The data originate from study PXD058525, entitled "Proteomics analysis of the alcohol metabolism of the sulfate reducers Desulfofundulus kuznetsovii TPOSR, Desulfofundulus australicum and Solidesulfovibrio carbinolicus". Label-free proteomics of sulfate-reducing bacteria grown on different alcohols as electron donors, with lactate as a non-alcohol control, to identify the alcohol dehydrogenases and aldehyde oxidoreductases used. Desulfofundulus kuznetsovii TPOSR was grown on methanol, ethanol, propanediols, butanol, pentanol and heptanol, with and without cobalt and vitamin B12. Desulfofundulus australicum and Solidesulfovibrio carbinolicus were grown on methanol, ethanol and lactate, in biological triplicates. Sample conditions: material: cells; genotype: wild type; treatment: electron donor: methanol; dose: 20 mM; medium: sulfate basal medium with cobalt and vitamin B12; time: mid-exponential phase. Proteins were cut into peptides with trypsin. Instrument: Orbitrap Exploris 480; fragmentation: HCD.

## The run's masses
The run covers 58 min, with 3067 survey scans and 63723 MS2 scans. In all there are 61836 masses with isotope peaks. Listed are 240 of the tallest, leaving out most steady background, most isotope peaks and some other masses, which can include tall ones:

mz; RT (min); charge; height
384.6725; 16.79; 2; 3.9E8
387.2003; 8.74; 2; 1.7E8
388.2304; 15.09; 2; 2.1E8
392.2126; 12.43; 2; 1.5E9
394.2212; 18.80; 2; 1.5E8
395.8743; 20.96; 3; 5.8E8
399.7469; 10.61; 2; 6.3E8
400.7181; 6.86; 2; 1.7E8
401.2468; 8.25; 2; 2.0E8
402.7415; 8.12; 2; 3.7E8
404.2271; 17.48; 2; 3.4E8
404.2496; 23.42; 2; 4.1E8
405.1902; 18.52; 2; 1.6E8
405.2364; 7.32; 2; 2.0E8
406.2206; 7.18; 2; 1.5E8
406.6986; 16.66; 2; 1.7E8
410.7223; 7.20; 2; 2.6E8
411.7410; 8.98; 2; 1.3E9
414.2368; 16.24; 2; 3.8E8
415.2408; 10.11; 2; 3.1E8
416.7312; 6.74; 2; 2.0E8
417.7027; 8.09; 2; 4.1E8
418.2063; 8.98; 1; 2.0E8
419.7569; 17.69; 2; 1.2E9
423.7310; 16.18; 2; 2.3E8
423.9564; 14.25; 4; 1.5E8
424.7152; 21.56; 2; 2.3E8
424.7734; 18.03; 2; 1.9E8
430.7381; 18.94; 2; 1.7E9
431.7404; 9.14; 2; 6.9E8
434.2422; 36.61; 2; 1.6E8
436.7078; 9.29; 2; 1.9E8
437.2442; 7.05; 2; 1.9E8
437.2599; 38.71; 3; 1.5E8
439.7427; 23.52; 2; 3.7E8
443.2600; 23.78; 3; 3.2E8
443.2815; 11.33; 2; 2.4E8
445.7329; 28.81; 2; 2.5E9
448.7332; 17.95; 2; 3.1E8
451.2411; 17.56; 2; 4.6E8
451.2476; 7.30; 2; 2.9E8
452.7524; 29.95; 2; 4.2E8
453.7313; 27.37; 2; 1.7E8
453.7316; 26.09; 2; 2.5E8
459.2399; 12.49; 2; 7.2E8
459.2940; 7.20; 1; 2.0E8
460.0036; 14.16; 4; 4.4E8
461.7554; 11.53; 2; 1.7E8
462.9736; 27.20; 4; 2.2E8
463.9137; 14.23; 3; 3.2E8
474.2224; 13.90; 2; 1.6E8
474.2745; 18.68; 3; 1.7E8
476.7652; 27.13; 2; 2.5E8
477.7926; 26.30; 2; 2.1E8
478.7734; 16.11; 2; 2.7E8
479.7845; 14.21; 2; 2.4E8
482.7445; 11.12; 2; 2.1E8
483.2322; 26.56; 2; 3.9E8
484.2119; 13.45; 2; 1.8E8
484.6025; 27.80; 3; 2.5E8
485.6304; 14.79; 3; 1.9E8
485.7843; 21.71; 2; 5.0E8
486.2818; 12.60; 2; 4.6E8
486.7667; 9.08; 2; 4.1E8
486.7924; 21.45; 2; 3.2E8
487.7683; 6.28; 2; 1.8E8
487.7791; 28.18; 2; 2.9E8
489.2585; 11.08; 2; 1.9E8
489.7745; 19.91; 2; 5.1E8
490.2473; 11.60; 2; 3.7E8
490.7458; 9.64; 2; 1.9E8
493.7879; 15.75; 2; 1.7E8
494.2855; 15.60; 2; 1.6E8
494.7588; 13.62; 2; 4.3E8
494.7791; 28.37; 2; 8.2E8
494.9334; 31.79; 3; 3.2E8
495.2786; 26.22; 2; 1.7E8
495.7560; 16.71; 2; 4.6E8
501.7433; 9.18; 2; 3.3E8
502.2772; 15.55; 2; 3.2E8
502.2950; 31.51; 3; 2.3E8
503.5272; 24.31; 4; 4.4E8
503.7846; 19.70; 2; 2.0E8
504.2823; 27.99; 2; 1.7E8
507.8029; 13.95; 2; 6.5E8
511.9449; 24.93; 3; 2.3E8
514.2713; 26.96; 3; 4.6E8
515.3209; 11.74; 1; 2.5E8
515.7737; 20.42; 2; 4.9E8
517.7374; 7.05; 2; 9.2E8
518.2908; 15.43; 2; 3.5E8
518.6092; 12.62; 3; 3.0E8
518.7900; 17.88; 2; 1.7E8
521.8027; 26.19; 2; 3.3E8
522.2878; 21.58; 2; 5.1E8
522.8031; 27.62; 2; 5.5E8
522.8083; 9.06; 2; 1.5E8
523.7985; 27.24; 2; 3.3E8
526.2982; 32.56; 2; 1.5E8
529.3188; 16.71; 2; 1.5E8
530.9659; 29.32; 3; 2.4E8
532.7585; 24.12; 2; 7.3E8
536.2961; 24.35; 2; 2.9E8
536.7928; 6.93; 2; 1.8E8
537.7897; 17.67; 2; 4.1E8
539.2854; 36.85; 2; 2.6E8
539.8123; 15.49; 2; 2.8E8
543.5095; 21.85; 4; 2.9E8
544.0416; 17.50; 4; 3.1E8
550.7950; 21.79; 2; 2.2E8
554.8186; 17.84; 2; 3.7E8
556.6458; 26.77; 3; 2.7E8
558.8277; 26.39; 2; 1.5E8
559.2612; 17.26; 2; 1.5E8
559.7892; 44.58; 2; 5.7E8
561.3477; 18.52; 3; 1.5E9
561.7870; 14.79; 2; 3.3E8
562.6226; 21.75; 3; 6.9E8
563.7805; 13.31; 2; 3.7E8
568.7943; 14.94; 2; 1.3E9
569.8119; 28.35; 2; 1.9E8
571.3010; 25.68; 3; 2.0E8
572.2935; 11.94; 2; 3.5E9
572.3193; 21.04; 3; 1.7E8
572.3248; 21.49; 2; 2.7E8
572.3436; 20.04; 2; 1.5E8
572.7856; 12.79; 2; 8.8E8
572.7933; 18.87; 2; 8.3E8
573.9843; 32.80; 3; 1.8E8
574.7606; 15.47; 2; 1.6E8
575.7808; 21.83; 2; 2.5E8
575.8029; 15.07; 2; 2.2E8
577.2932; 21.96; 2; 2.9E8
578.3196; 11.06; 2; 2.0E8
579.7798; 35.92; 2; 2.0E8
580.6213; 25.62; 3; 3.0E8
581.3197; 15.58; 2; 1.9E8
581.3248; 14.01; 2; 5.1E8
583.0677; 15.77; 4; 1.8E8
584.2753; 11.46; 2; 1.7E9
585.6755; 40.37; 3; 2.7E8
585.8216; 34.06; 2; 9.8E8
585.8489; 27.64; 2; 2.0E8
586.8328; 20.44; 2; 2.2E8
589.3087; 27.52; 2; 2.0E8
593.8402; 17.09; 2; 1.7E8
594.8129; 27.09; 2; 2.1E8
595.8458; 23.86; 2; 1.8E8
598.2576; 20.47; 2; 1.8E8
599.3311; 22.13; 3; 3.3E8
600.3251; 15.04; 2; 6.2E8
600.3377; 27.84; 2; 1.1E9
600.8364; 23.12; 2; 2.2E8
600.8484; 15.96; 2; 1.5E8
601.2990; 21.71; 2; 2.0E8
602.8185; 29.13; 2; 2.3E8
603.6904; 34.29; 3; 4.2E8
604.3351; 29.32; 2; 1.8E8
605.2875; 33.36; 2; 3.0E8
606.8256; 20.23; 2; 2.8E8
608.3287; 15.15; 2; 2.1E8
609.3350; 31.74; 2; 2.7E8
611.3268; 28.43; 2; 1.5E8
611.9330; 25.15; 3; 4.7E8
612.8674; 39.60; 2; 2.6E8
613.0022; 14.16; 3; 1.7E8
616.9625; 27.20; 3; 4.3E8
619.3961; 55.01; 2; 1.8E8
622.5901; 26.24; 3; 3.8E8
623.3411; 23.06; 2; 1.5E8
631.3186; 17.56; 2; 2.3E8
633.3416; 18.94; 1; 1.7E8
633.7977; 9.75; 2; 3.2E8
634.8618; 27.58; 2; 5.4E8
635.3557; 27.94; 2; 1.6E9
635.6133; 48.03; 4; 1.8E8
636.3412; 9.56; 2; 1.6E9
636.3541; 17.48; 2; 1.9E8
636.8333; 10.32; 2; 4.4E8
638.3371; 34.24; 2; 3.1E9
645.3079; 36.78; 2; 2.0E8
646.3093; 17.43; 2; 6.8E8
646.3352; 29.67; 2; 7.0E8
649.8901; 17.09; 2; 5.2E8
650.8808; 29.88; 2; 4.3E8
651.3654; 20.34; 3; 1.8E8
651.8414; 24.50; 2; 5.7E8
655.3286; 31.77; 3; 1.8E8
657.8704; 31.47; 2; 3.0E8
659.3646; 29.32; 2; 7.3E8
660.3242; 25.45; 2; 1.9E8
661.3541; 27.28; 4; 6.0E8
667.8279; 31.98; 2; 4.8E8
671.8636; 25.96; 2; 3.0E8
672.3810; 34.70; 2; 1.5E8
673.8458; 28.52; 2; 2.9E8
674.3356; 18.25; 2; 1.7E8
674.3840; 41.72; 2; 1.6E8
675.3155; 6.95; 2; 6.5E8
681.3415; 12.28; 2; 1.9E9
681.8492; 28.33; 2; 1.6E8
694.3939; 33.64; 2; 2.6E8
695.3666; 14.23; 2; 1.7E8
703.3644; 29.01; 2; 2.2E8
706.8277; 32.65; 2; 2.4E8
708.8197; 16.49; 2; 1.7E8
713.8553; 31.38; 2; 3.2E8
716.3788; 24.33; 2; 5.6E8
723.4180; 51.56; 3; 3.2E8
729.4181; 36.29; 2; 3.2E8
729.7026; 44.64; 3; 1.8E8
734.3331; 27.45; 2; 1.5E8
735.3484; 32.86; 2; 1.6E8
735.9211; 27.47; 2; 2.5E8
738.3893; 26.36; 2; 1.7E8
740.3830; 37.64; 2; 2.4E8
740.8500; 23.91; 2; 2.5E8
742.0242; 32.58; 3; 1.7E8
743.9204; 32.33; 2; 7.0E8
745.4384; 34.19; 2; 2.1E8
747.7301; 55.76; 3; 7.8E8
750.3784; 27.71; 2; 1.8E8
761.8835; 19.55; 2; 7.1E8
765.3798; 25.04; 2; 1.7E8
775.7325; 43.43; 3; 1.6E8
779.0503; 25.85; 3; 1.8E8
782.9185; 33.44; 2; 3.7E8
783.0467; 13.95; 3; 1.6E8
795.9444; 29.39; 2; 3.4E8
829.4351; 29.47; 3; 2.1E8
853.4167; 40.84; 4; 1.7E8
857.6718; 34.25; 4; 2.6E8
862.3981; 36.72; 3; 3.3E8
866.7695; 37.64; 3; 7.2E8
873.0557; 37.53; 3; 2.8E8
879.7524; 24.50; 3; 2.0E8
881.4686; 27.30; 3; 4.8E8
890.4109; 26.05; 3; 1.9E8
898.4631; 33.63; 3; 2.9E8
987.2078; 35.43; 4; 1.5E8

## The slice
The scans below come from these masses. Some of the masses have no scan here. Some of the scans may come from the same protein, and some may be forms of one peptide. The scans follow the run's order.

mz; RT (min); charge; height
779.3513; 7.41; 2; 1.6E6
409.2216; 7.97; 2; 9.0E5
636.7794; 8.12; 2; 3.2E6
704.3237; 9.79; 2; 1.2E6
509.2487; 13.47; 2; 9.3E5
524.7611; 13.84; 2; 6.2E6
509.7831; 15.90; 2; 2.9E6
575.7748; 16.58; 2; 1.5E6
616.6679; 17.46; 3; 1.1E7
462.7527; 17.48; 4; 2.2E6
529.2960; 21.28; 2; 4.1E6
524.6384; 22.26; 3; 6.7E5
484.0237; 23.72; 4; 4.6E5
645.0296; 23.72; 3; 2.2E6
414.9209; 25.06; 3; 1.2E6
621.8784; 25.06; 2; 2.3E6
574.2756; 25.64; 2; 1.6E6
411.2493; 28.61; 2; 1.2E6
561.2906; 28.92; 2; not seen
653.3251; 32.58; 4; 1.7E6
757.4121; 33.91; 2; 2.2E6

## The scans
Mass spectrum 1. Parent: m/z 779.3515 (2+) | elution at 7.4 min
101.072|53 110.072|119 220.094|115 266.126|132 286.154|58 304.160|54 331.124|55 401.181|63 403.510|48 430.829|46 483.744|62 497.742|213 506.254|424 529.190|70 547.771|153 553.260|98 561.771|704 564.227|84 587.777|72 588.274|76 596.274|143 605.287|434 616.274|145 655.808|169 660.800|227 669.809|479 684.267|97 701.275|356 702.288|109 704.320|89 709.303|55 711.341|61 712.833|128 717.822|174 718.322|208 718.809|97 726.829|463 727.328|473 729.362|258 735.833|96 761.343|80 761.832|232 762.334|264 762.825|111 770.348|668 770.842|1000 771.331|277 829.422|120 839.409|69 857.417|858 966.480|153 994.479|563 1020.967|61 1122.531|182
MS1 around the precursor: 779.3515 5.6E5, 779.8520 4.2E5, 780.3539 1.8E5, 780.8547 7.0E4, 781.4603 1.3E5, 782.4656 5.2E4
Marked peaks: y(2) +NS = 220.09; y(5) +QSE = 564.23; b(2) +ER = 286.15; b(3) +D = 401.18; b(5) +SQ = 616.27; b(6) +L = 729.36; b(7) +Q = 857.42; b(8) +H = 994.48; b(8)++ = 497.74; b(9) +Q = 1122.53; b(9)++ = 561.77; b(10)++ +S = 605.29; b(11)++ +E = 669.81; b(12)++ +N = 726.83; y(3)-H2O = 331.12; y(6)-NH3 = 684.27; b(6)-H2O = 711.34; b(7)-H2O = 839.41; b(9)-NH3++ = 553.26; b(10)-H2O++ = 596.27; b(11)-H2O++ = 660.80; b(12)-H2O++ = 717.82; b(12)-NH3++ = 718.32; a(5) = 588.27; a(7) = 829.42; a(8) = 966.48; p-H2O++ = 770.35; p-NH3++ = 770.84; int QH = 266.13; imm. Q = 101.07; imm. H = 110.07; b(12)++ 13C = 727.33
Best candidate: ERDSQLQHQSENS (confidence 99%)
From: Acyl-CoA thioesterase (C3Y92_01805, A0A4V0YQE7, Solidesulfovibrio carbinolicus)

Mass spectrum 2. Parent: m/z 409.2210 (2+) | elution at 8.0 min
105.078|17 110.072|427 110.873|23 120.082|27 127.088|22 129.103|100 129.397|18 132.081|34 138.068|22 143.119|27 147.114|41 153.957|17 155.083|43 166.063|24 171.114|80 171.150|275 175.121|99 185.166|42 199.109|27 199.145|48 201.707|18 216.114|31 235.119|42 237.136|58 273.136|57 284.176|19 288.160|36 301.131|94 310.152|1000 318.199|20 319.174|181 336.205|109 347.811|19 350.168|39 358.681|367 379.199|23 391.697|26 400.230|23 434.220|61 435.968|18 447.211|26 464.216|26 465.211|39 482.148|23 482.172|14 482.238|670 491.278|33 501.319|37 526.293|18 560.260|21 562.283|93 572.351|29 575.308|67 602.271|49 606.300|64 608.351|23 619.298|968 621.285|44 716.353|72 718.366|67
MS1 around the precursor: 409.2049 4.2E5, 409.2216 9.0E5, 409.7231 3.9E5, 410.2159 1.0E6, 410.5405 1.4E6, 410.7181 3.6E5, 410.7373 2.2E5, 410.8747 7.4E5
Marked peaks: y(1) +R = 175.12; y(3) +SG = 319.17; y(4) +Y = 482.24; y(5) +H = 619.30; y(5)++ = 310.15; y(6) +V = 718.37; b(2) +VV = 199.15; b(3) +H = 336.21; y(4)-NH3 = 465.21; y(5)-NH3 = 602.27; a(2) = 171.15; int VH = 237.14; int HY-CO = 273.14; int HY = 301.13; imm. H = 110.07
Best candidate: VVHYSGR (confidence 99%)
From: Sigma-54-dependent Fis family transcriptional regulator (C3Y92_03820, A0A4P6HMS9, Solidesulfovibrio carbinolicus)

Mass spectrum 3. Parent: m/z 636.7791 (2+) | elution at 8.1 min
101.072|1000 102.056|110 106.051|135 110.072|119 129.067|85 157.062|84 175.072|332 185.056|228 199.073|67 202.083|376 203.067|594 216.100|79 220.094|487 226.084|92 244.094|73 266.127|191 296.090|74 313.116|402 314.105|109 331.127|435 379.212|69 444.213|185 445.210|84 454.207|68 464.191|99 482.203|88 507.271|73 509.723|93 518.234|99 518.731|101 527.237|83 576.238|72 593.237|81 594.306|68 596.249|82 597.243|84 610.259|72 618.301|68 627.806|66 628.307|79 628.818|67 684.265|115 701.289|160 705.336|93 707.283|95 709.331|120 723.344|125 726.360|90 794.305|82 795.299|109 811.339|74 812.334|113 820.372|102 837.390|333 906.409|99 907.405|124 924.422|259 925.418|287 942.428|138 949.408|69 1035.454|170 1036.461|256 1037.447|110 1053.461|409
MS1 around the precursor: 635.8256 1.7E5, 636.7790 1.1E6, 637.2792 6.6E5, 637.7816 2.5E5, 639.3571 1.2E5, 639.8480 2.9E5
Compared with scan 1, this peptide measures about 285.14 Da lighter. Shared peaks include scan 1's y(2). Shifted by that mass, divided by the ion's charge: that scan's b(5) to 331.13 (b(3) here), b(6) to 444.21 (b(4) here), b(8) to 709.33 (b(6) here), b(9) to 837.39 (b(7) here), b(11)++ to 527.24 (b(9)++ here).
Marked peaks: y(1) +S = 106.05; y(2) +N = 220.09; y(6) = 701.29; y(8) +LQ = 942.43; b(2) +DS = 203.07; b(3) +Q = 331.13; b(4) +L = 444.21; b(6) +QH = 709.33; b(7) +Q = 837.39; b(8) +S = 924.42; b(9) +E = 1053.46; b(9)++ = 527.24; y(2)-H2O = 202.08; y(6)-NH3 = 684.27; y(7)-H2O = 811.34; b(2)-H2O = 185.06; b(3)-H2O = 313.12; b(7)-NH3 = 820.37; b(8)-H2O = 906.41; b(8)-NH3 = 907.41; b(8)-NH3++ = 454.21; b(9)-H2O = 1035.45; b(9)-H2O++ = 518.23; a(2) = 175.07; int SQ = 216.10; int EN-H2O = 226.08; int EN = 244.09; int QH = 266.13; int LQH = 379.21; int HQSE = 482.20; int QLQH = 507.27; imm. Q = 101.07; imm. E = 102.06; imm. H = 110.07; b(9)-H2O++ 13C = 518.73; b(8) 13C = 925.42
Best candidate: DSQLQHQSENS (confidence 99%)
From: Acyl-CoA thioesterase (C3Y92_01805, A0A4V0YQE7, Solidesulfovibrio carbinolicus)

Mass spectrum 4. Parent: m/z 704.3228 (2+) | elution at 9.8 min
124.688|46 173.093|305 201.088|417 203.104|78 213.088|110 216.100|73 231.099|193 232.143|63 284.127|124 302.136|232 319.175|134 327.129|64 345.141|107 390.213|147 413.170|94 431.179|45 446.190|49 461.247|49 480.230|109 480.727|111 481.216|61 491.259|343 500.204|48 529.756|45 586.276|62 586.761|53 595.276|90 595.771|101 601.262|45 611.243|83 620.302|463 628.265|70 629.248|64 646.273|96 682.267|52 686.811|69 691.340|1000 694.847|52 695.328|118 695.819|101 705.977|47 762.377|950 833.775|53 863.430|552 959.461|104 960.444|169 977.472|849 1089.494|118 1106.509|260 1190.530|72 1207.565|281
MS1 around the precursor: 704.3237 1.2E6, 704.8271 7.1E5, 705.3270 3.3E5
Marked peaks: y(2) +GR = 232.14; y(3) +S = 319.18; y(4) +A = 390.21; y(5) +T = 491.26; y(6) +E = 620.30; y(7) +A = 691.34; y(8) +A = 762.38; y(9) +T = 863.43; y(10) +N = 977.47; y(11) +E = 1106.51; y(12) +T = 1207.57; b(2) +AE = 201.09; b(3) +T = 302.14; b(4) +E = 431.18; b(6) +NT = 646.27; y(10)-H2O = 959.46; y(10)-NH3 = 960.44; y(10)-H2O++ = 480.23; y(10)-NH3++ = 480.73; y(11)-NH3 = 1089.49; y(12)-NH3 = 1190.53; y(12)-H2O++ = 595.28; y(12)-NH3++ = 595.77; b(3)-H2O = 284.13; b(4)-H2O = 413.17; b(6)-H2O = 628.27; b(6)-NH3 = 629.25; a(2) = 173.09; p-H2O++ = 695.33; p-NH3++ = 695.82; int ET-CO = 203.10; int ET-H2O = 213.09; int NT = 216.10; int ET = 231.10; int TEN-H2O = 327.13; int TEN = 345.14; int TENT = 446.19
Best candidate: AETENTAAETASGR (confidence 99%)
From: DUF4345 domain-containing protein (C3Y92_08750, A0A4P6I0P5, Solidesulfovibrio carbinolicus)

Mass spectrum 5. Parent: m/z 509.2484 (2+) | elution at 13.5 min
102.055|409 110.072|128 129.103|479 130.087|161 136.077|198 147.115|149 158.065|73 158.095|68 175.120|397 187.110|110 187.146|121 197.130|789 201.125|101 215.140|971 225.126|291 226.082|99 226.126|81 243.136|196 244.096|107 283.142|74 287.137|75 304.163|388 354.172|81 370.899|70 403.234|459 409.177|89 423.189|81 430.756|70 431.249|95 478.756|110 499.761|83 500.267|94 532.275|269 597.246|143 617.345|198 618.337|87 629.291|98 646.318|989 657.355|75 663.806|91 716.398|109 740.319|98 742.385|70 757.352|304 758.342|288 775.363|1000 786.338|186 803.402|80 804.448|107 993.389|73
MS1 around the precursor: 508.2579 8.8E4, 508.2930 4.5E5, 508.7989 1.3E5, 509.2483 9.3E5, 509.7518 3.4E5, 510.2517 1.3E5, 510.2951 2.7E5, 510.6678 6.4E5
Marked peaks: y(1) +R = 175.12; y(2) +E = 304.16; y(3) +V = 403.23; y(4) +E = 532.28; y(5) +N = 646.32; y(6) +E = 775.36; b(2) +EL = 243.14; y(1)-NH3 = 158.10; y(2)-NH3 = 287.14; y(5)-NH3 = 629.29; y(6)-H2O = 757.35; y(6)-NH3 = 758.34; b(2)-H2O = 225.13; b(3)-H2O = 354.17; a(1) = 102.06; a(2) = 215.14; int EN-H2O = 226.08; int EN = 244.10
Best candidate: ELENEVER (confidence 99%)
From: Sigma-54-dependent Fis family transcriptional regulator (C3Y92_03820, A0A4P6HMS9, Solidesulfovibrio carbinolicus)

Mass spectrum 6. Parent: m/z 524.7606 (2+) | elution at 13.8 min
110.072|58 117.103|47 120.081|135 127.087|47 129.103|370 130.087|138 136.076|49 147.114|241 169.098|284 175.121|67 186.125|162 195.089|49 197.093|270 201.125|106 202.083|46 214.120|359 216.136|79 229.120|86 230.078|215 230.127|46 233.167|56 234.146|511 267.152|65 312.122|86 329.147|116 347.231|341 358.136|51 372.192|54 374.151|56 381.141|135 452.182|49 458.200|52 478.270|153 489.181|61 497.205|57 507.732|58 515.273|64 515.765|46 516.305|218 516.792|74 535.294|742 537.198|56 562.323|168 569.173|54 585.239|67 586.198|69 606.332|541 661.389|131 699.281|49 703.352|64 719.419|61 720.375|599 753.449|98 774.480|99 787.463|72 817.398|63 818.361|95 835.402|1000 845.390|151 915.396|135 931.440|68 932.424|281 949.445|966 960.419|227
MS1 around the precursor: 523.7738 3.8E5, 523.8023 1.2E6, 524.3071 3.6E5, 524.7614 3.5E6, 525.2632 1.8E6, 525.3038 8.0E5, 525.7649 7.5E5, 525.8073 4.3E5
Marked peaks: y(1) +K = 147.11; y(2) +S = 234.15; y(3) +L = 347.23; y(4) +M = 478.27; y(5) +G = 535.29; y(6) +A = 606.33; y(7) +N = 720.38; y(8) +D = 835.40; y(9) +N = 949.45; b(2) +VN = 214.12; b(3) +D = 329.15; y(1)-H2O = 129.10; y(1)-NH3 = 130.09; y(2)-H2O = 216.14; y(7)-NH3 = 703.35; y(8)-H2O = 817.40; y(9)-H2O = 931.44; y(9)-NH3 = 932.42; b(2)-NH3 = 197.09; b(3)-NH3 = 312.12; b(5)-NH3 = 497.21; a(2) = 186.13; int LS = 201.13; int ND-CO = 202.08; int ND = 230.08; int DNAG = 358.14; int NAGM = 374.15
Best candidate: VNDNAGMLSK (confidence 99%)
From: Methanol dehydrogenase (C3Y92_07785, A0A4P6HKT2, Solidesulfovibrio carbinolicus)

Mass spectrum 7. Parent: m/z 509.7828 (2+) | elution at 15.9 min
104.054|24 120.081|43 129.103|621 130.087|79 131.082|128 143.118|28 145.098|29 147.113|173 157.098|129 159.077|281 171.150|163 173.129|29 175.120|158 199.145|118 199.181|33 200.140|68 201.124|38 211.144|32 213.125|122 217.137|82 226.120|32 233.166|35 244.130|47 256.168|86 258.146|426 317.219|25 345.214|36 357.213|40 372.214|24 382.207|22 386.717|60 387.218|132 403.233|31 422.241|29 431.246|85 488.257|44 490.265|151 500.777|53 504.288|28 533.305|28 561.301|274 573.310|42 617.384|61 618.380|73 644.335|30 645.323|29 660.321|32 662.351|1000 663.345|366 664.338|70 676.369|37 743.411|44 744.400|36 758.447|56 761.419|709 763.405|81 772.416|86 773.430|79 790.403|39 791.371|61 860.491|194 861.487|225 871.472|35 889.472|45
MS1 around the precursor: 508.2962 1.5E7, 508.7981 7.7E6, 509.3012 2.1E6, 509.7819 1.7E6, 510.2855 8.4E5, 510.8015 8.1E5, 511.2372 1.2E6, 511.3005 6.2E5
Marked peaks: y(1) +R = 175.12; y(3) +ID = 403.23; y(4) +S = 490.27; y(5) +A = 561.30; y(6) +T = 662.35; y(7) +V = 761.42; y(8) +V = 860.49; b(2) +SA = 159.08; b(3) +V = 258.15; b(4) +V = 357.21; y(6)-H2O = 644.34; y(6)-NH3 = 645.32; y(7)-H2O = 743.41; y(7)-NH3 = 744.40; a(2) = 131.08; p-H2O++ = 500.78; int VV-CO = 171.15; int VT-CO = 173.13; int VV = 199.15; int VT = 201.12
Best candidate: SAVVTASIDR (confidence 99%)
From: Acyl-CoA thioesterase (C3Y92_01805, A0A4V0YQE7, Solidesulfovibrio carbinolicus)

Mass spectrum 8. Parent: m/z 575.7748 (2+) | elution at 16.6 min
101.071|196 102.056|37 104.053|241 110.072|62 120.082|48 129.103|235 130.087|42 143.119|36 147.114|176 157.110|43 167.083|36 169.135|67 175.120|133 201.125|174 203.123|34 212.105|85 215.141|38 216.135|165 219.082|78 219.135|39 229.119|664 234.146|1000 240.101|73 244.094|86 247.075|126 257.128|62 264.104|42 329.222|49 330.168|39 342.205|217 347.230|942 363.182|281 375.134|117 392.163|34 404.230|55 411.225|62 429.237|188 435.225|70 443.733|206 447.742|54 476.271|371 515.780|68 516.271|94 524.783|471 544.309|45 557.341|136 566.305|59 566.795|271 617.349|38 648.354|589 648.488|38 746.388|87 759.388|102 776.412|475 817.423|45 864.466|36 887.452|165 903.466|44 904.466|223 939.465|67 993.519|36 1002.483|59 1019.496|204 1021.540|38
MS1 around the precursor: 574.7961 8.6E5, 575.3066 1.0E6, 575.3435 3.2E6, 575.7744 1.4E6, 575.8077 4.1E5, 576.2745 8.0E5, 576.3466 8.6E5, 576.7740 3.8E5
Marked peaks: y(1) +R = 175.12; y(3) +GM = 363.18; y(4) +I = 476.27; y(6) +AT = 648.35; y(7) +Q = 776.41; y(8) +Q = 904.47; y(9) +D = 1019.50; b(2) +MD = 247.08; b(3) +Q = 375.13; y(1)-H2O = 157.11; y(7)-NH3 = 759.39; y(8)-NH3 = 887.45; y(8)-H2O++ = 443.73; a(2) = 219.08; imm. Q = 101.07; imm. M = 104.05
Best candidate: MDQQATIGMR (confidence 99%)
From: Iron transporter FeoA (C3Y92_08995, A0A4P6HJG9, Solidesulfovibrio carbinolicus)

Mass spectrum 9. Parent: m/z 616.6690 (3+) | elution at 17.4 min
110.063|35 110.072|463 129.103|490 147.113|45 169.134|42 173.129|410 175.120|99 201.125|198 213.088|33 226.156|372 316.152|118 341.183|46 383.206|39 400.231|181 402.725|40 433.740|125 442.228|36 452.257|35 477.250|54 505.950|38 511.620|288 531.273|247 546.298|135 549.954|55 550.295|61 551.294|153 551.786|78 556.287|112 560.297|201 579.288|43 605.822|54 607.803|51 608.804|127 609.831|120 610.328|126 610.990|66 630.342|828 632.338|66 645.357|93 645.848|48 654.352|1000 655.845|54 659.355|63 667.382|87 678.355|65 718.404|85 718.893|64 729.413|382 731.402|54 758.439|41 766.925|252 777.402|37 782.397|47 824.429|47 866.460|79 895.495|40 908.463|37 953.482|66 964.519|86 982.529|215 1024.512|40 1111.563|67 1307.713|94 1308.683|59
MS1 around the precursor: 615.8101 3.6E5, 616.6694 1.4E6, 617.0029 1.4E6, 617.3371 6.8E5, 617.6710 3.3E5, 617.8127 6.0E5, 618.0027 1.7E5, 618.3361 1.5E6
Marked peaks: y(1) +R = 175.12; y(3) +PQ = 400.23; y(4) +M = 531.27; y(5) +V = 630.34; y(6) +V = 729.41; y(7) +H = 866.46; y(7)++ = 433.74; y(8)++ +S = 477.25; y(10) +SA = 1111.56; y(10)++ = 556.29; y(11)++ +V = 605.82; y(12) +P = 1307.71; y(12)++ = 654.35; y(13)++ +K = 718.40; y(14)++ +P = 766.93; y(14)+++ = 511.62; y(15)++ +D = 824.43; b(2) +SL = 201.13; b(3) +D = 316.15; b(9) = 895.50; b(10) +S = 982.53; b(11)++ +H = 560.30; b(12)++ +V = 609.83; b(13)++ +V = 659.36; y(3)-NH3 = 383.21; y(12)-H2O++ = 645.36; y(12)-NH3++ = 645.85; b(10)-H2O = 964.52; b(11)-H2O++ = 551.29; b(11)-NH3++ = 551.79; a(2) = 173.13; p-NH3+++ = 610.99; int DP = 213.09; int PK = 226.16; int DPK = 341.18; int PVSASH = 579.29; imm. H = 110.07; b(12)++ 13C = 610.33
Best candidate: SLDPKPVSASHVVMPQR (confidence 99%)
From: Acyl-CoA thioesterase (C3Y92_01805, A0A4V0YQE7, Solidesulfovibrio carbinolicus)

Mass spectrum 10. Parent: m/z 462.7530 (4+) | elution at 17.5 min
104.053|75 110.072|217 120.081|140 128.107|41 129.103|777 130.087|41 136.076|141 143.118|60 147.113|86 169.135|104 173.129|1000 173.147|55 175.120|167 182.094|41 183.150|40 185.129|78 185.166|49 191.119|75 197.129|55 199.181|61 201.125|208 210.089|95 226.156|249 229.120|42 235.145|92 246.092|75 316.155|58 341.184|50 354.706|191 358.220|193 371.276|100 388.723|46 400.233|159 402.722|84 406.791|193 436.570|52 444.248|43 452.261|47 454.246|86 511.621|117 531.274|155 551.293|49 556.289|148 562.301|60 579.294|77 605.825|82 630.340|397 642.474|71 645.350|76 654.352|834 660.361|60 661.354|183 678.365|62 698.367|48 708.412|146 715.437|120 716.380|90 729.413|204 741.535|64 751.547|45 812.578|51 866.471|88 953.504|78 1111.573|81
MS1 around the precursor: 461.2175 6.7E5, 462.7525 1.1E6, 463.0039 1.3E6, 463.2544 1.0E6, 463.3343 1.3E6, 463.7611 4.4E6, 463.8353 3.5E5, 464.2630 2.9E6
Same neutral mass as scan 9, in a different charge state and at about the same time. Shared peaks include that scan's y(5), y(6), y(7), y(10), y(10)++, y(11)++, y(12)++ and y(14)+++.
Marked peaks: y(1) +R = 175.12; y(3) +PQ = 400.23; y(4) +M = 531.27; y(5) +V = 630.34; y(6) +V = 729.41; y(7) +H = 866.47; y(8) +S = 953.50; y(10) +SA = 1111.57; y(10)++ = 556.29; y(11)++ +V = 605.83; y(12)++ +P = 654.35; y(12)+++ = 436.57; y(14)+++ +PK = 511.62; b(2) +SL = 201.13; b(3) +D = 316.16; y(12)-H2O++ = 645.35; b(11)-H2O++ = 551.29; a(2) = 173.13; int PV-CO = 169.14; int PV = 197.13; int PK = 226.16; int LD = 229.12; int DPK = 341.18; int PVSASH = 579.29; imm. M = 104.05; imm. H = 110.07
Best candidate: SLDPKPVSASHVVMPQR (confidence 99%)
From: Acyl-CoA thioesterase (C3Y92_01805, A0A4V0YQE7, Solidesulfovibrio carbinolicus)

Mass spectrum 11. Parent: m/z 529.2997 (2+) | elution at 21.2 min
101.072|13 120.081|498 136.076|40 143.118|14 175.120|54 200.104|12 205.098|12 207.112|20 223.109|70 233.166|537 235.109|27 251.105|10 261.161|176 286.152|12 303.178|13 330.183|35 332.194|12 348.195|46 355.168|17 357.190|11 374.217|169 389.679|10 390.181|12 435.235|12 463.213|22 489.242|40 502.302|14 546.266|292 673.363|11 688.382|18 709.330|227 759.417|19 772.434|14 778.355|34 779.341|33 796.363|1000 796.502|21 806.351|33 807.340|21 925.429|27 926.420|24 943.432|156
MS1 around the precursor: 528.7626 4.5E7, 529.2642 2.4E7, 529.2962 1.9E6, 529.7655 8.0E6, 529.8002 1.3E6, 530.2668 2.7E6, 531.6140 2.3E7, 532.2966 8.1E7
Marked peaks: y(3) +GQK = 332.19; y(5) +GI = 502.30; y(6) +W = 688.38; y(7) +A = 759.42; a(2) = 143.12; imm. Q = 101.07
Best candidate: VAQAWGIGQK (confidence 75%) / anything else (confidence 25%)
From: Methanol dehydrogenase (C3Y92_07785, A0A4P6HKT2, Solidesulfovibrio carbinolicus), if the peptide is right
Probably mixed in: LFSYGDAQR (2+, m/z 528.76): y(1) = 175.12; b(2) = 261.16; y(2) = 303.18; b(3) = 348.20; y(3) = 374.22; y(4) = 489.24; y(5) = 546.27; y(6) = 709.33; y(7) = 796.36; y(8) = 943.43

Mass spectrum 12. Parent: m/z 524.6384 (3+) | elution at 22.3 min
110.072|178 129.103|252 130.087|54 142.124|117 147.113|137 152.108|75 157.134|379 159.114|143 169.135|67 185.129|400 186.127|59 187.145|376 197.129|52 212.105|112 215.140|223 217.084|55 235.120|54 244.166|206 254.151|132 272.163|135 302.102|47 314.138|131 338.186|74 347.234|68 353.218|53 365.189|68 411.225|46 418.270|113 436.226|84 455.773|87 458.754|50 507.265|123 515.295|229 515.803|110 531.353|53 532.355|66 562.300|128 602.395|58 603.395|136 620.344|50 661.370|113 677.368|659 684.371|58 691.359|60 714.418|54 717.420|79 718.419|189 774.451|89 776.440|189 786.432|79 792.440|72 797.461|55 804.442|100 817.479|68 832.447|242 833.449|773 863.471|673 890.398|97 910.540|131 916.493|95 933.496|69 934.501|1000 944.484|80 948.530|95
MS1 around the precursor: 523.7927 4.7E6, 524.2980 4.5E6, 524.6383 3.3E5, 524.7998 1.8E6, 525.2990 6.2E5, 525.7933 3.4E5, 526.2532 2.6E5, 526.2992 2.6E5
Marked peaks: y(5) = 562.30; y(6) +V = 661.37; y(7) +L = 774.45; b(2) +GK = 186.13; b(7) = 684.37; b(8) +L = 797.46; b(9) +L = 910.54; b(9)++ = 455.77
Best candidate: GKDNGVLLLVSKGDR at M+1 (confidence 45%) / anything else (confidence 55%)
From: Methanol dehydrogenase (C3Y92_07785, A0A4P6HKT2, Solidesulfovibrio carbinolicus), if the peptide is right

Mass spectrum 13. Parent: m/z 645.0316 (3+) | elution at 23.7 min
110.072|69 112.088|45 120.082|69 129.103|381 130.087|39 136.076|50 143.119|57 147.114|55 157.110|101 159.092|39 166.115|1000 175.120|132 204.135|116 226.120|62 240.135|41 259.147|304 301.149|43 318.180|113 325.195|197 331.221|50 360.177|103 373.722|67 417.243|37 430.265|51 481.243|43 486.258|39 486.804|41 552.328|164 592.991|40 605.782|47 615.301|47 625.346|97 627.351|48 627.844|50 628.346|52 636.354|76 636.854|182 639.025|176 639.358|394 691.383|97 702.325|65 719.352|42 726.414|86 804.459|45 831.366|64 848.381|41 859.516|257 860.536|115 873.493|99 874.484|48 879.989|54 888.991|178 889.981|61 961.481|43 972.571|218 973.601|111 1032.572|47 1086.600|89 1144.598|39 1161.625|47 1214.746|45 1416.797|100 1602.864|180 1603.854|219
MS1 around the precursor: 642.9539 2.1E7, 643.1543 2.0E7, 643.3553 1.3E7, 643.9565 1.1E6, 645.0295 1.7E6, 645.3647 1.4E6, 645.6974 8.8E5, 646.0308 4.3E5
Marked peaks: y(1) +R = 175.12; y(2) +R = 331.22; y(2)++ = 166.12; y(4)++ +AD = 259.15; y(6) +SD = 719.35; y(6)++ = 360.18; y(7) +E = 848.38; y(8) +L = 961.48; y(8)++ = 481.24; y(12)++ = 691.38; y(16)++ = 888.99; b(5) = 552.33; b(6)++ +P = 325.20; b(7)++ +P = 373.72; b(8) +L = 859.52; b(8)++ = 430.27; b(9)++ +I = 486.80; b(11) +LE = 1214.75; b(13) +SD = 1416.80; b(15) +AD = 1602.86; b(16)++ +R = 879.99; y(1)-H2O = 157.11; y(6)-NH3 = 702.33; y(7)-NH3 = 831.37; p-H2O+++ = 639.03; p-NH3+++ = 639.36; int PQ = 226.12; imm. R-NH3 = 112.09
Best candidate: RPQAVPPLILESDADRR (confidence 99%)
From: Acyl-CoA thioesterase (C3Y92_01805, A0A4V0YQE7, Solidesulfovibrio carbinolicus)

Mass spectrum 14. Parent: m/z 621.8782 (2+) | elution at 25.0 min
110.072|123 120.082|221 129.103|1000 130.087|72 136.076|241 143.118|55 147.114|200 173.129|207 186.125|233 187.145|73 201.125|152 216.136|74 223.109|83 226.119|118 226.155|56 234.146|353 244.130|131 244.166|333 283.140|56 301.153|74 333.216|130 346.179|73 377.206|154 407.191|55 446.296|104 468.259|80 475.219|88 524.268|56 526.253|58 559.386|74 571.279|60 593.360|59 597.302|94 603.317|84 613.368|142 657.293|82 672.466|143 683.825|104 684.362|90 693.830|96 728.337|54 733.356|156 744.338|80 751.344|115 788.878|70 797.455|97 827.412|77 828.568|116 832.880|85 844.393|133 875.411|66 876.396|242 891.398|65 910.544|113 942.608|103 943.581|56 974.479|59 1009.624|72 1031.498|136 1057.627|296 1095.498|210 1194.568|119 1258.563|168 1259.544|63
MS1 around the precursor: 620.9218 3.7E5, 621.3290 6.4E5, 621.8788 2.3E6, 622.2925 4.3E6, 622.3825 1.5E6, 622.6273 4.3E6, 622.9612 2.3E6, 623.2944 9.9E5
Marked peaks: y(1) +K = 147.11; y(2) +S = 234.15; y(3) +V = 333.22; y(4) +L = 446.30; y(5) +L = 559.39; y(6) +L = 672.47; y(8) +GV = 828.57; y(9) +N = 942.61; y(10) +D = 1057.63; y(11)++ +K = 593.36; b(2) +GK = 186.13; b(3) +D = 301.15; b(6) +NGV = 571.28; b(7) +L = 684.36; b(8) +L = 797.46; b(9) +L = 910.54; b(10) +V = 1009.62; y(1)-H2O = 129.10; y(1)-NH3 = 130.09; y(2)-H2O = 216.14; b(3)-H2O = 283.14; p-NH3++ = 613.37
Best candidate: GKDNGVLLLVSK (confidence 99%)
From: Methanol dehydrogenase (C3Y92_07785, A0A4P6HKT2, Solidesulfovibrio carbinolicus)
Probably mixed in: ISYDKYGFFM(+15.99)ESHPK (3+, m/z 622.29): b(2) = 201.13; y(2) = 244.17; y(4) = 468.26; y(5) = 597.30; y(6) = 744.34; y(9) = 1095.50; y(10) = 1258.56

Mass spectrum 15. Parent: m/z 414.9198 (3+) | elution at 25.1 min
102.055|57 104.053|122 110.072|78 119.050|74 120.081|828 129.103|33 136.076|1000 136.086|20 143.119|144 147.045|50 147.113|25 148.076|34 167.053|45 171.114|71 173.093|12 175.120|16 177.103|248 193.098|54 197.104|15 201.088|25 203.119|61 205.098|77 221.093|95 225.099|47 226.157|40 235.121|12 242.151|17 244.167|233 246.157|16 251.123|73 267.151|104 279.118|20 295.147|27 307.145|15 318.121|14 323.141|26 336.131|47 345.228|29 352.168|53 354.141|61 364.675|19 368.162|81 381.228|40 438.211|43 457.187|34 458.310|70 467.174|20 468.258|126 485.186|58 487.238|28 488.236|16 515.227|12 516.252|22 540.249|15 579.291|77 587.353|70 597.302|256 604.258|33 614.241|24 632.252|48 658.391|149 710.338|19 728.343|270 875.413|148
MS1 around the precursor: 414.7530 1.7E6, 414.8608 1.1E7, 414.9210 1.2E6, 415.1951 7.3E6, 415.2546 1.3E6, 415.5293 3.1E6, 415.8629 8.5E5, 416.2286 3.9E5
Marked peaks: y(1) +K = 147.11; y(1)-H2O = 129.10
Best candidate: GKDNGVLLLVSK (confidence 55%) / anything else (confidence 45%)
From: Methanol dehydrogenase (C3Y92_07785, A0A4P6HKT2, Solidesulfovibrio carbinolicus), if the peptide is right
Probably mixed in: YGFFMESHPK (3+, m/z 414.86): b(2) = 221.09; y(2) = 244.17; b(3) = 368.16; y(3) = 381.23; y(4) = 468.26; b(4) = 515.23; y(5) = 597.30; y(6) = 728.34; y(7) = 875.41

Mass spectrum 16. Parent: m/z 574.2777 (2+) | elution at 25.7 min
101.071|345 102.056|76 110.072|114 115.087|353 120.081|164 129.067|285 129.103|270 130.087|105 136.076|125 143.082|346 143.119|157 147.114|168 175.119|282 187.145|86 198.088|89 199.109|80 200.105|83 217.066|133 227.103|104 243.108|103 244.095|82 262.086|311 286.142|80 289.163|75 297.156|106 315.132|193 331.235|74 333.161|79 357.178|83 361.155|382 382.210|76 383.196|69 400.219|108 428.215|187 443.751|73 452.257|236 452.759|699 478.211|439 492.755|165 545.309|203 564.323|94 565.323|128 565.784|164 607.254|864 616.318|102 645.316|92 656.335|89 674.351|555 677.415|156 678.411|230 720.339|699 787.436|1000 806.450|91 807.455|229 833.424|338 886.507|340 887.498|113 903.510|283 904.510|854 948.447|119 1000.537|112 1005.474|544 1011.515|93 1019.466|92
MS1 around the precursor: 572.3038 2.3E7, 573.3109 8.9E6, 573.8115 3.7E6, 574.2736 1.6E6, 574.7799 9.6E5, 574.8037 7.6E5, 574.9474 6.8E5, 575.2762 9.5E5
Marked peaks: y(1) +R = 175.12; y(4) +GMD = 478.21; y(5) +E = 607.25; y(6) +I = 720.34; y(7) +L = 833.42; y(8) +D = 948.45; y(9) +G = 1005.47; b(2) +AA = 143.08; b(3) +G = 200.11; b(4) +D = 315.13; b(5) +L = 428.22; a(2) = 115.09; a(5) = 400.22; int AGD = 244.10; int GDL = 286.14; int AGDL = 357.18; imm. E = 102.06
Best candidate: AAGDLIEGMDR (confidence 99%)
From: Sigma-54-dependent Fis family transcriptional regulator (C3Y92_03820, A0A4P6HMS9, Solidesulfovibrio carbinolicus)

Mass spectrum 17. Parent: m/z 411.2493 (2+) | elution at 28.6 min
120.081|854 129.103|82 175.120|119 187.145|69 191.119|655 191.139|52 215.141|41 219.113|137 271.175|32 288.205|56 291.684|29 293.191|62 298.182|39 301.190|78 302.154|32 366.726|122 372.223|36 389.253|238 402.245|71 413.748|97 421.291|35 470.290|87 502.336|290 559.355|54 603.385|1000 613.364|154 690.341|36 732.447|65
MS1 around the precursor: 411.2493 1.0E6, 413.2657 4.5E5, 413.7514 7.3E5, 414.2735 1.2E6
Marked peaks: y(1) +R = 175.12; y(2) +L = 288.21; y(3) +T = 389.25; y(4) +L = 502.34; y(5) +T = 603.39; b(2) +AF = 219.11; y(2)-NH3 = 271.18; y(3)-NH3 = 372.22; y(5)-H2O++ = 293.19; y(6)-H2O = 732.45; y(6)-H2O++ = 366.73; b(3)-H2O = 302.15; a(2) = 191.12; p-H2O++ = 402.25; int TL-CO = 187.15; int TL = 215.14; imm. F = 120.08
Best candidate: AFTLTLR (confidence 99%)
From: Iron transporter FeoA (C3Y92_08995, A0A4P6HJG9, Solidesulfovibrio carbinolicus)

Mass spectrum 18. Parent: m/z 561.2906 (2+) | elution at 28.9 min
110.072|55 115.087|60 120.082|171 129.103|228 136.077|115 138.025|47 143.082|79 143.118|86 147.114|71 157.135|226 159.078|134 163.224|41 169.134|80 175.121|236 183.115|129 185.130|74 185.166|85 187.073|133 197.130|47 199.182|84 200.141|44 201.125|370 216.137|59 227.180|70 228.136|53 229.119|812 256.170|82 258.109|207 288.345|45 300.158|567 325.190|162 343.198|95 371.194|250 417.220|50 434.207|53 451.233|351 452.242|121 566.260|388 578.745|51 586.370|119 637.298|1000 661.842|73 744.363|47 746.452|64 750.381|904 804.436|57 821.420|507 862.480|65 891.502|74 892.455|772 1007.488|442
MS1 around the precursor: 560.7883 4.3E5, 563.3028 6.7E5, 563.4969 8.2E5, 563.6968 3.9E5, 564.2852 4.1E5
Marked peaks: y(1) +R = 175.12; y(3) +FE = 451.23; y(4) +D = 566.26; y(5) +A = 637.30; y(6) +L = 750.38; y(7) +A = 821.42; y(8) +A = 892.46; y(9) +D = 1007.49; b(2) +LD = 229.12; b(3) +A = 300.16; b(4) +A = 371.19; y(3)-NH3 = 434.21; a(2) = 201.13; a(4) = 343.20; int AA-CO = 115.09; int AA = 143.08; int AL-CO = 157.14; int DA-CO = 159.08; int AL = 185.13; int DA = 187.07; int DAA = 258.11; imm. F = 120.08
Best candidate: LDAALADFER at M+1 (confidence 99%)
From: Methanol dehydrogenase (C3Y92_07785, A0A4P6HKT2, Solidesulfovibrio carbinolicus)

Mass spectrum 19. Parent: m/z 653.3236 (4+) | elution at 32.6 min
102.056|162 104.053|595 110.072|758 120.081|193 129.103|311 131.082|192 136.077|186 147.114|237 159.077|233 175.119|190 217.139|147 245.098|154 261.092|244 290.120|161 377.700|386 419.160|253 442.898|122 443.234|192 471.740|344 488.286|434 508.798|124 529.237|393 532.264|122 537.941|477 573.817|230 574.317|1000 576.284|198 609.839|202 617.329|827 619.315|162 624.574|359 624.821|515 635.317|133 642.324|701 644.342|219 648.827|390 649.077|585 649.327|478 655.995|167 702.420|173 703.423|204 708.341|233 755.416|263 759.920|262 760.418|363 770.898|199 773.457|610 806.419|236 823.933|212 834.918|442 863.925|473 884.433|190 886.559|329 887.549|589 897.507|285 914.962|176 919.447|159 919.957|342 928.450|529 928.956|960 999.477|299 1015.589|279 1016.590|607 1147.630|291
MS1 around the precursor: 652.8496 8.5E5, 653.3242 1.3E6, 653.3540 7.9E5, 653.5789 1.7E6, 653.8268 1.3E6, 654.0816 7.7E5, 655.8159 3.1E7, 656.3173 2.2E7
Marked peaks: y(1) +R = 175.12; y(4) +ELA = 488.29; y(5) +E = 617.33; y(6)++ +H = 377.70; y(8)++ +TS = 471.74; y(11)+++ +RLD = 442.90; y(13)++ +VD = 770.90; y(14)++ +A = 806.42; y(14)+++ = 537.94; y(15)++ +D = 863.93; y(15)+++ = 576.28; y(16)++ +E = 928.45; y(21)++++ = 624.57; b(4) = 529.24; b(5) +L = 642.32; b(6) +L = 755.42; b(8) +ED = 999.48; b(14)++ = 834.92; b(16)++ +TS = 928.96; b(18)+++ +HE = 708.34; y(16)-H2O++ = 919.45; b(16)-H2O++ = 919.96; p-H2O++++ = 648.83; p-NH3++++ = 649.08; imm. E = 102.06; imm. H = 110.07; y(11)+++ 13C = 443.23; y(21)++++ 13C = 624.82; p-NH3++++ 13C = 649.33
Best candidate: DREQLLEDAVDRLDTSHEELAR (confidence 90%)
From: Sigma-54-dependent Fis family transcriptional regulator (C3Y92_03820, A0A4P6HMS9, Solidesulfovibrio carbinolicus)

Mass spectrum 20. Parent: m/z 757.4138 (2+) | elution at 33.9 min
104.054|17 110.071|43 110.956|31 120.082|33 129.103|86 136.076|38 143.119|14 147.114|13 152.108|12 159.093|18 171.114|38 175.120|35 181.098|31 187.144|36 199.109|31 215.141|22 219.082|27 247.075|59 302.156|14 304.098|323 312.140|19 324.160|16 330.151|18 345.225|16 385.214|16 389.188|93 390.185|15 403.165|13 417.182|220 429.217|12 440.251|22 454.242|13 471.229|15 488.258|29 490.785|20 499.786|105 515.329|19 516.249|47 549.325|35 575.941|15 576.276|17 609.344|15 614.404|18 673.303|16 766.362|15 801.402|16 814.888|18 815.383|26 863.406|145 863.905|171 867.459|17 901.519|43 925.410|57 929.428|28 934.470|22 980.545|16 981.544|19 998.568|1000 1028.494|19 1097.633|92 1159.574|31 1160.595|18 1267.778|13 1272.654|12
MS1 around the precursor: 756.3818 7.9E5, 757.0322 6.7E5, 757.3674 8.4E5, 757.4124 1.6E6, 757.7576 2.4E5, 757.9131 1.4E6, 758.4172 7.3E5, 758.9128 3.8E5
Marked peaks: y(1) +R = 175.12; y(3) +IG = 345.23; y(5) +AV = 515.33; y(6) +V = 614.40; y(9) +GTE = 901.52; y(10) +P = 998.57; y(10)++ = 499.79; y(11) +V = 1097.63; y(11)++ = 549.33; b(2) +DM = 247.08; b(3) +G = 304.10; b(4) +L = 417.18; b(5) +V = 516.25; y(10)-H2O = 980.55; y(10)-NH3 = 981.54; y(10)-H2O++ = 490.79; a(2) = 219.08; a(4) = 389.19; a(5) = 488.26; int GL-CO = 143.12; int GL = 171.11; int MGL = 302.16; imm. M = 104.05
Best candidate: DMGLVPGTEVAVIGR (confidence 99%)
From: Iron transporter FeoA (C3Y92_08995, A0A4P6HJG9, Solidesulfovibrio carbinolicus)

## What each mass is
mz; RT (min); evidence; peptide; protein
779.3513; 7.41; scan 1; ERDSQLQHQSENS; Acyl-CoA thioesterase (A0A4V0YQE7)
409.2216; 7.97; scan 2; VVHYSGR; Sigma-54-dependent Fis family transcriptional regulator (A0A4P6HMS9)
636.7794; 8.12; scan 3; DSQLQHQSENS; Acyl-CoA thioesterase (A0A4V0YQE7)
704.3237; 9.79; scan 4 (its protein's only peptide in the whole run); AETENTAAETASGR; DUF4345 domain-containing protein (A0A4P6I0P5) (rests on one peptide)
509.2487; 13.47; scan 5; ELENEVER; Sigma-54-dependent Fis family transcriptional regulator (A0A4P6HMS9)
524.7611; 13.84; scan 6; VNDNAGMLSK; Methanol dehydrogenase (A0A4P6HKT2)
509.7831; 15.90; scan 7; SAVVTASIDR; Acyl-CoA thioesterase (A0A4V0YQE7)
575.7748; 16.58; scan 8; MDQQATIGMR; Iron transporter FeoA (A0A4P6HJG9)
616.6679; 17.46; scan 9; SLDPKPVSASHVVMPQR; Acyl-CoA thioesterase (A0A4V0YQE7)
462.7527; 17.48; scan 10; SLDPKPVSASHVVMPQR; Acyl-CoA thioesterase (A0A4V0YQE7)
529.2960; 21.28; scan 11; VAQAWGIGQK (uncertain); Methanol dehydrogenase (A0A4P6HKT2), if the peptide is right
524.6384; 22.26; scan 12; GKDNGVLLLVSKGDR at M+1 (only a guess); Methanol dehydrogenase (A0A4P6HKT2), if the peptide is right
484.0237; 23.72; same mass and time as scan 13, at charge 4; RPQAVPPLILESDADRR; Acyl-CoA thioesterase (A0A4V0YQE7)
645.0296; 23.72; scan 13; RPQAVPPLILESDADRR; Acyl-CoA thioesterase (A0A4V0YQE7)
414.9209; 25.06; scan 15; GKDNGVLLLVSK (uncertain); Methanol dehydrogenase (A0A4P6HKT2), if the peptide is right
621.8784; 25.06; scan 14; GKDNGVLLLVSK; Methanol dehydrogenase (A0A4P6HKT2)
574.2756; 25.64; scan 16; AAGDLIEGMDR; Sigma-54-dependent Fis family transcriptional regulator (A0A4P6HMS9)
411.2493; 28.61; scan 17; AFTLTLR; Iron transporter FeoA (A0A4P6HJG9)
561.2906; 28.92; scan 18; LDAALADFER at M+1; Methanol dehydrogenase (A0A4P6HKT2)
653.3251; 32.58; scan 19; DREQLLEDAVDRLDTSHEELAR; Sigma-54-dependent Fis family transcriptional regulator (A0A4P6HMS9)
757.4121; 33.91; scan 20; DMGLVPGTEVAVIGR; Iron transporter FeoA (A0A4P6HJG9)

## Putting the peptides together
- Scans 1, 3, 7, 9, 10 and 13: 5 peptides of Acyl-CoA thioesterase (C3Y92_01805, A0A4V0YQE7, Solidesulfovibrio carbinolicus). These scans cover residues 8-24, 59-68, 129-145 and 164-176 of its 176 residues.
- Scans 2, 5, 16 and 19: 4 peptides of Sigma-54-dependent Fis family transcriptional regulator (C3Y92_03820, A0A4P6HMS9, Solidesulfovibrio carbinolicus). These scans cover residues 51-61, 68-89, 154-160 and 332-339 of its 454 residues.
- Scans 6, 14 and 18: 3 peptides of Methanol dehydrogenase (C3Y92_07785, A0A4P6HKT2, Solidesulfovibrio carbinolicus). These scans cover residues 38-47, 53-62 and 98-109 of its 286 residues. Scans 11, 12 and 15 may belong here too.
- Scans 8, 17 and 20: 3 peptides of Iron transporter FeoA (C3Y92_08995, A0A4P6HJG9, Solidesulfovibrio carbinolicus). These scans cover residues 1-10, 35-49 and 62-68 of its 80 residues.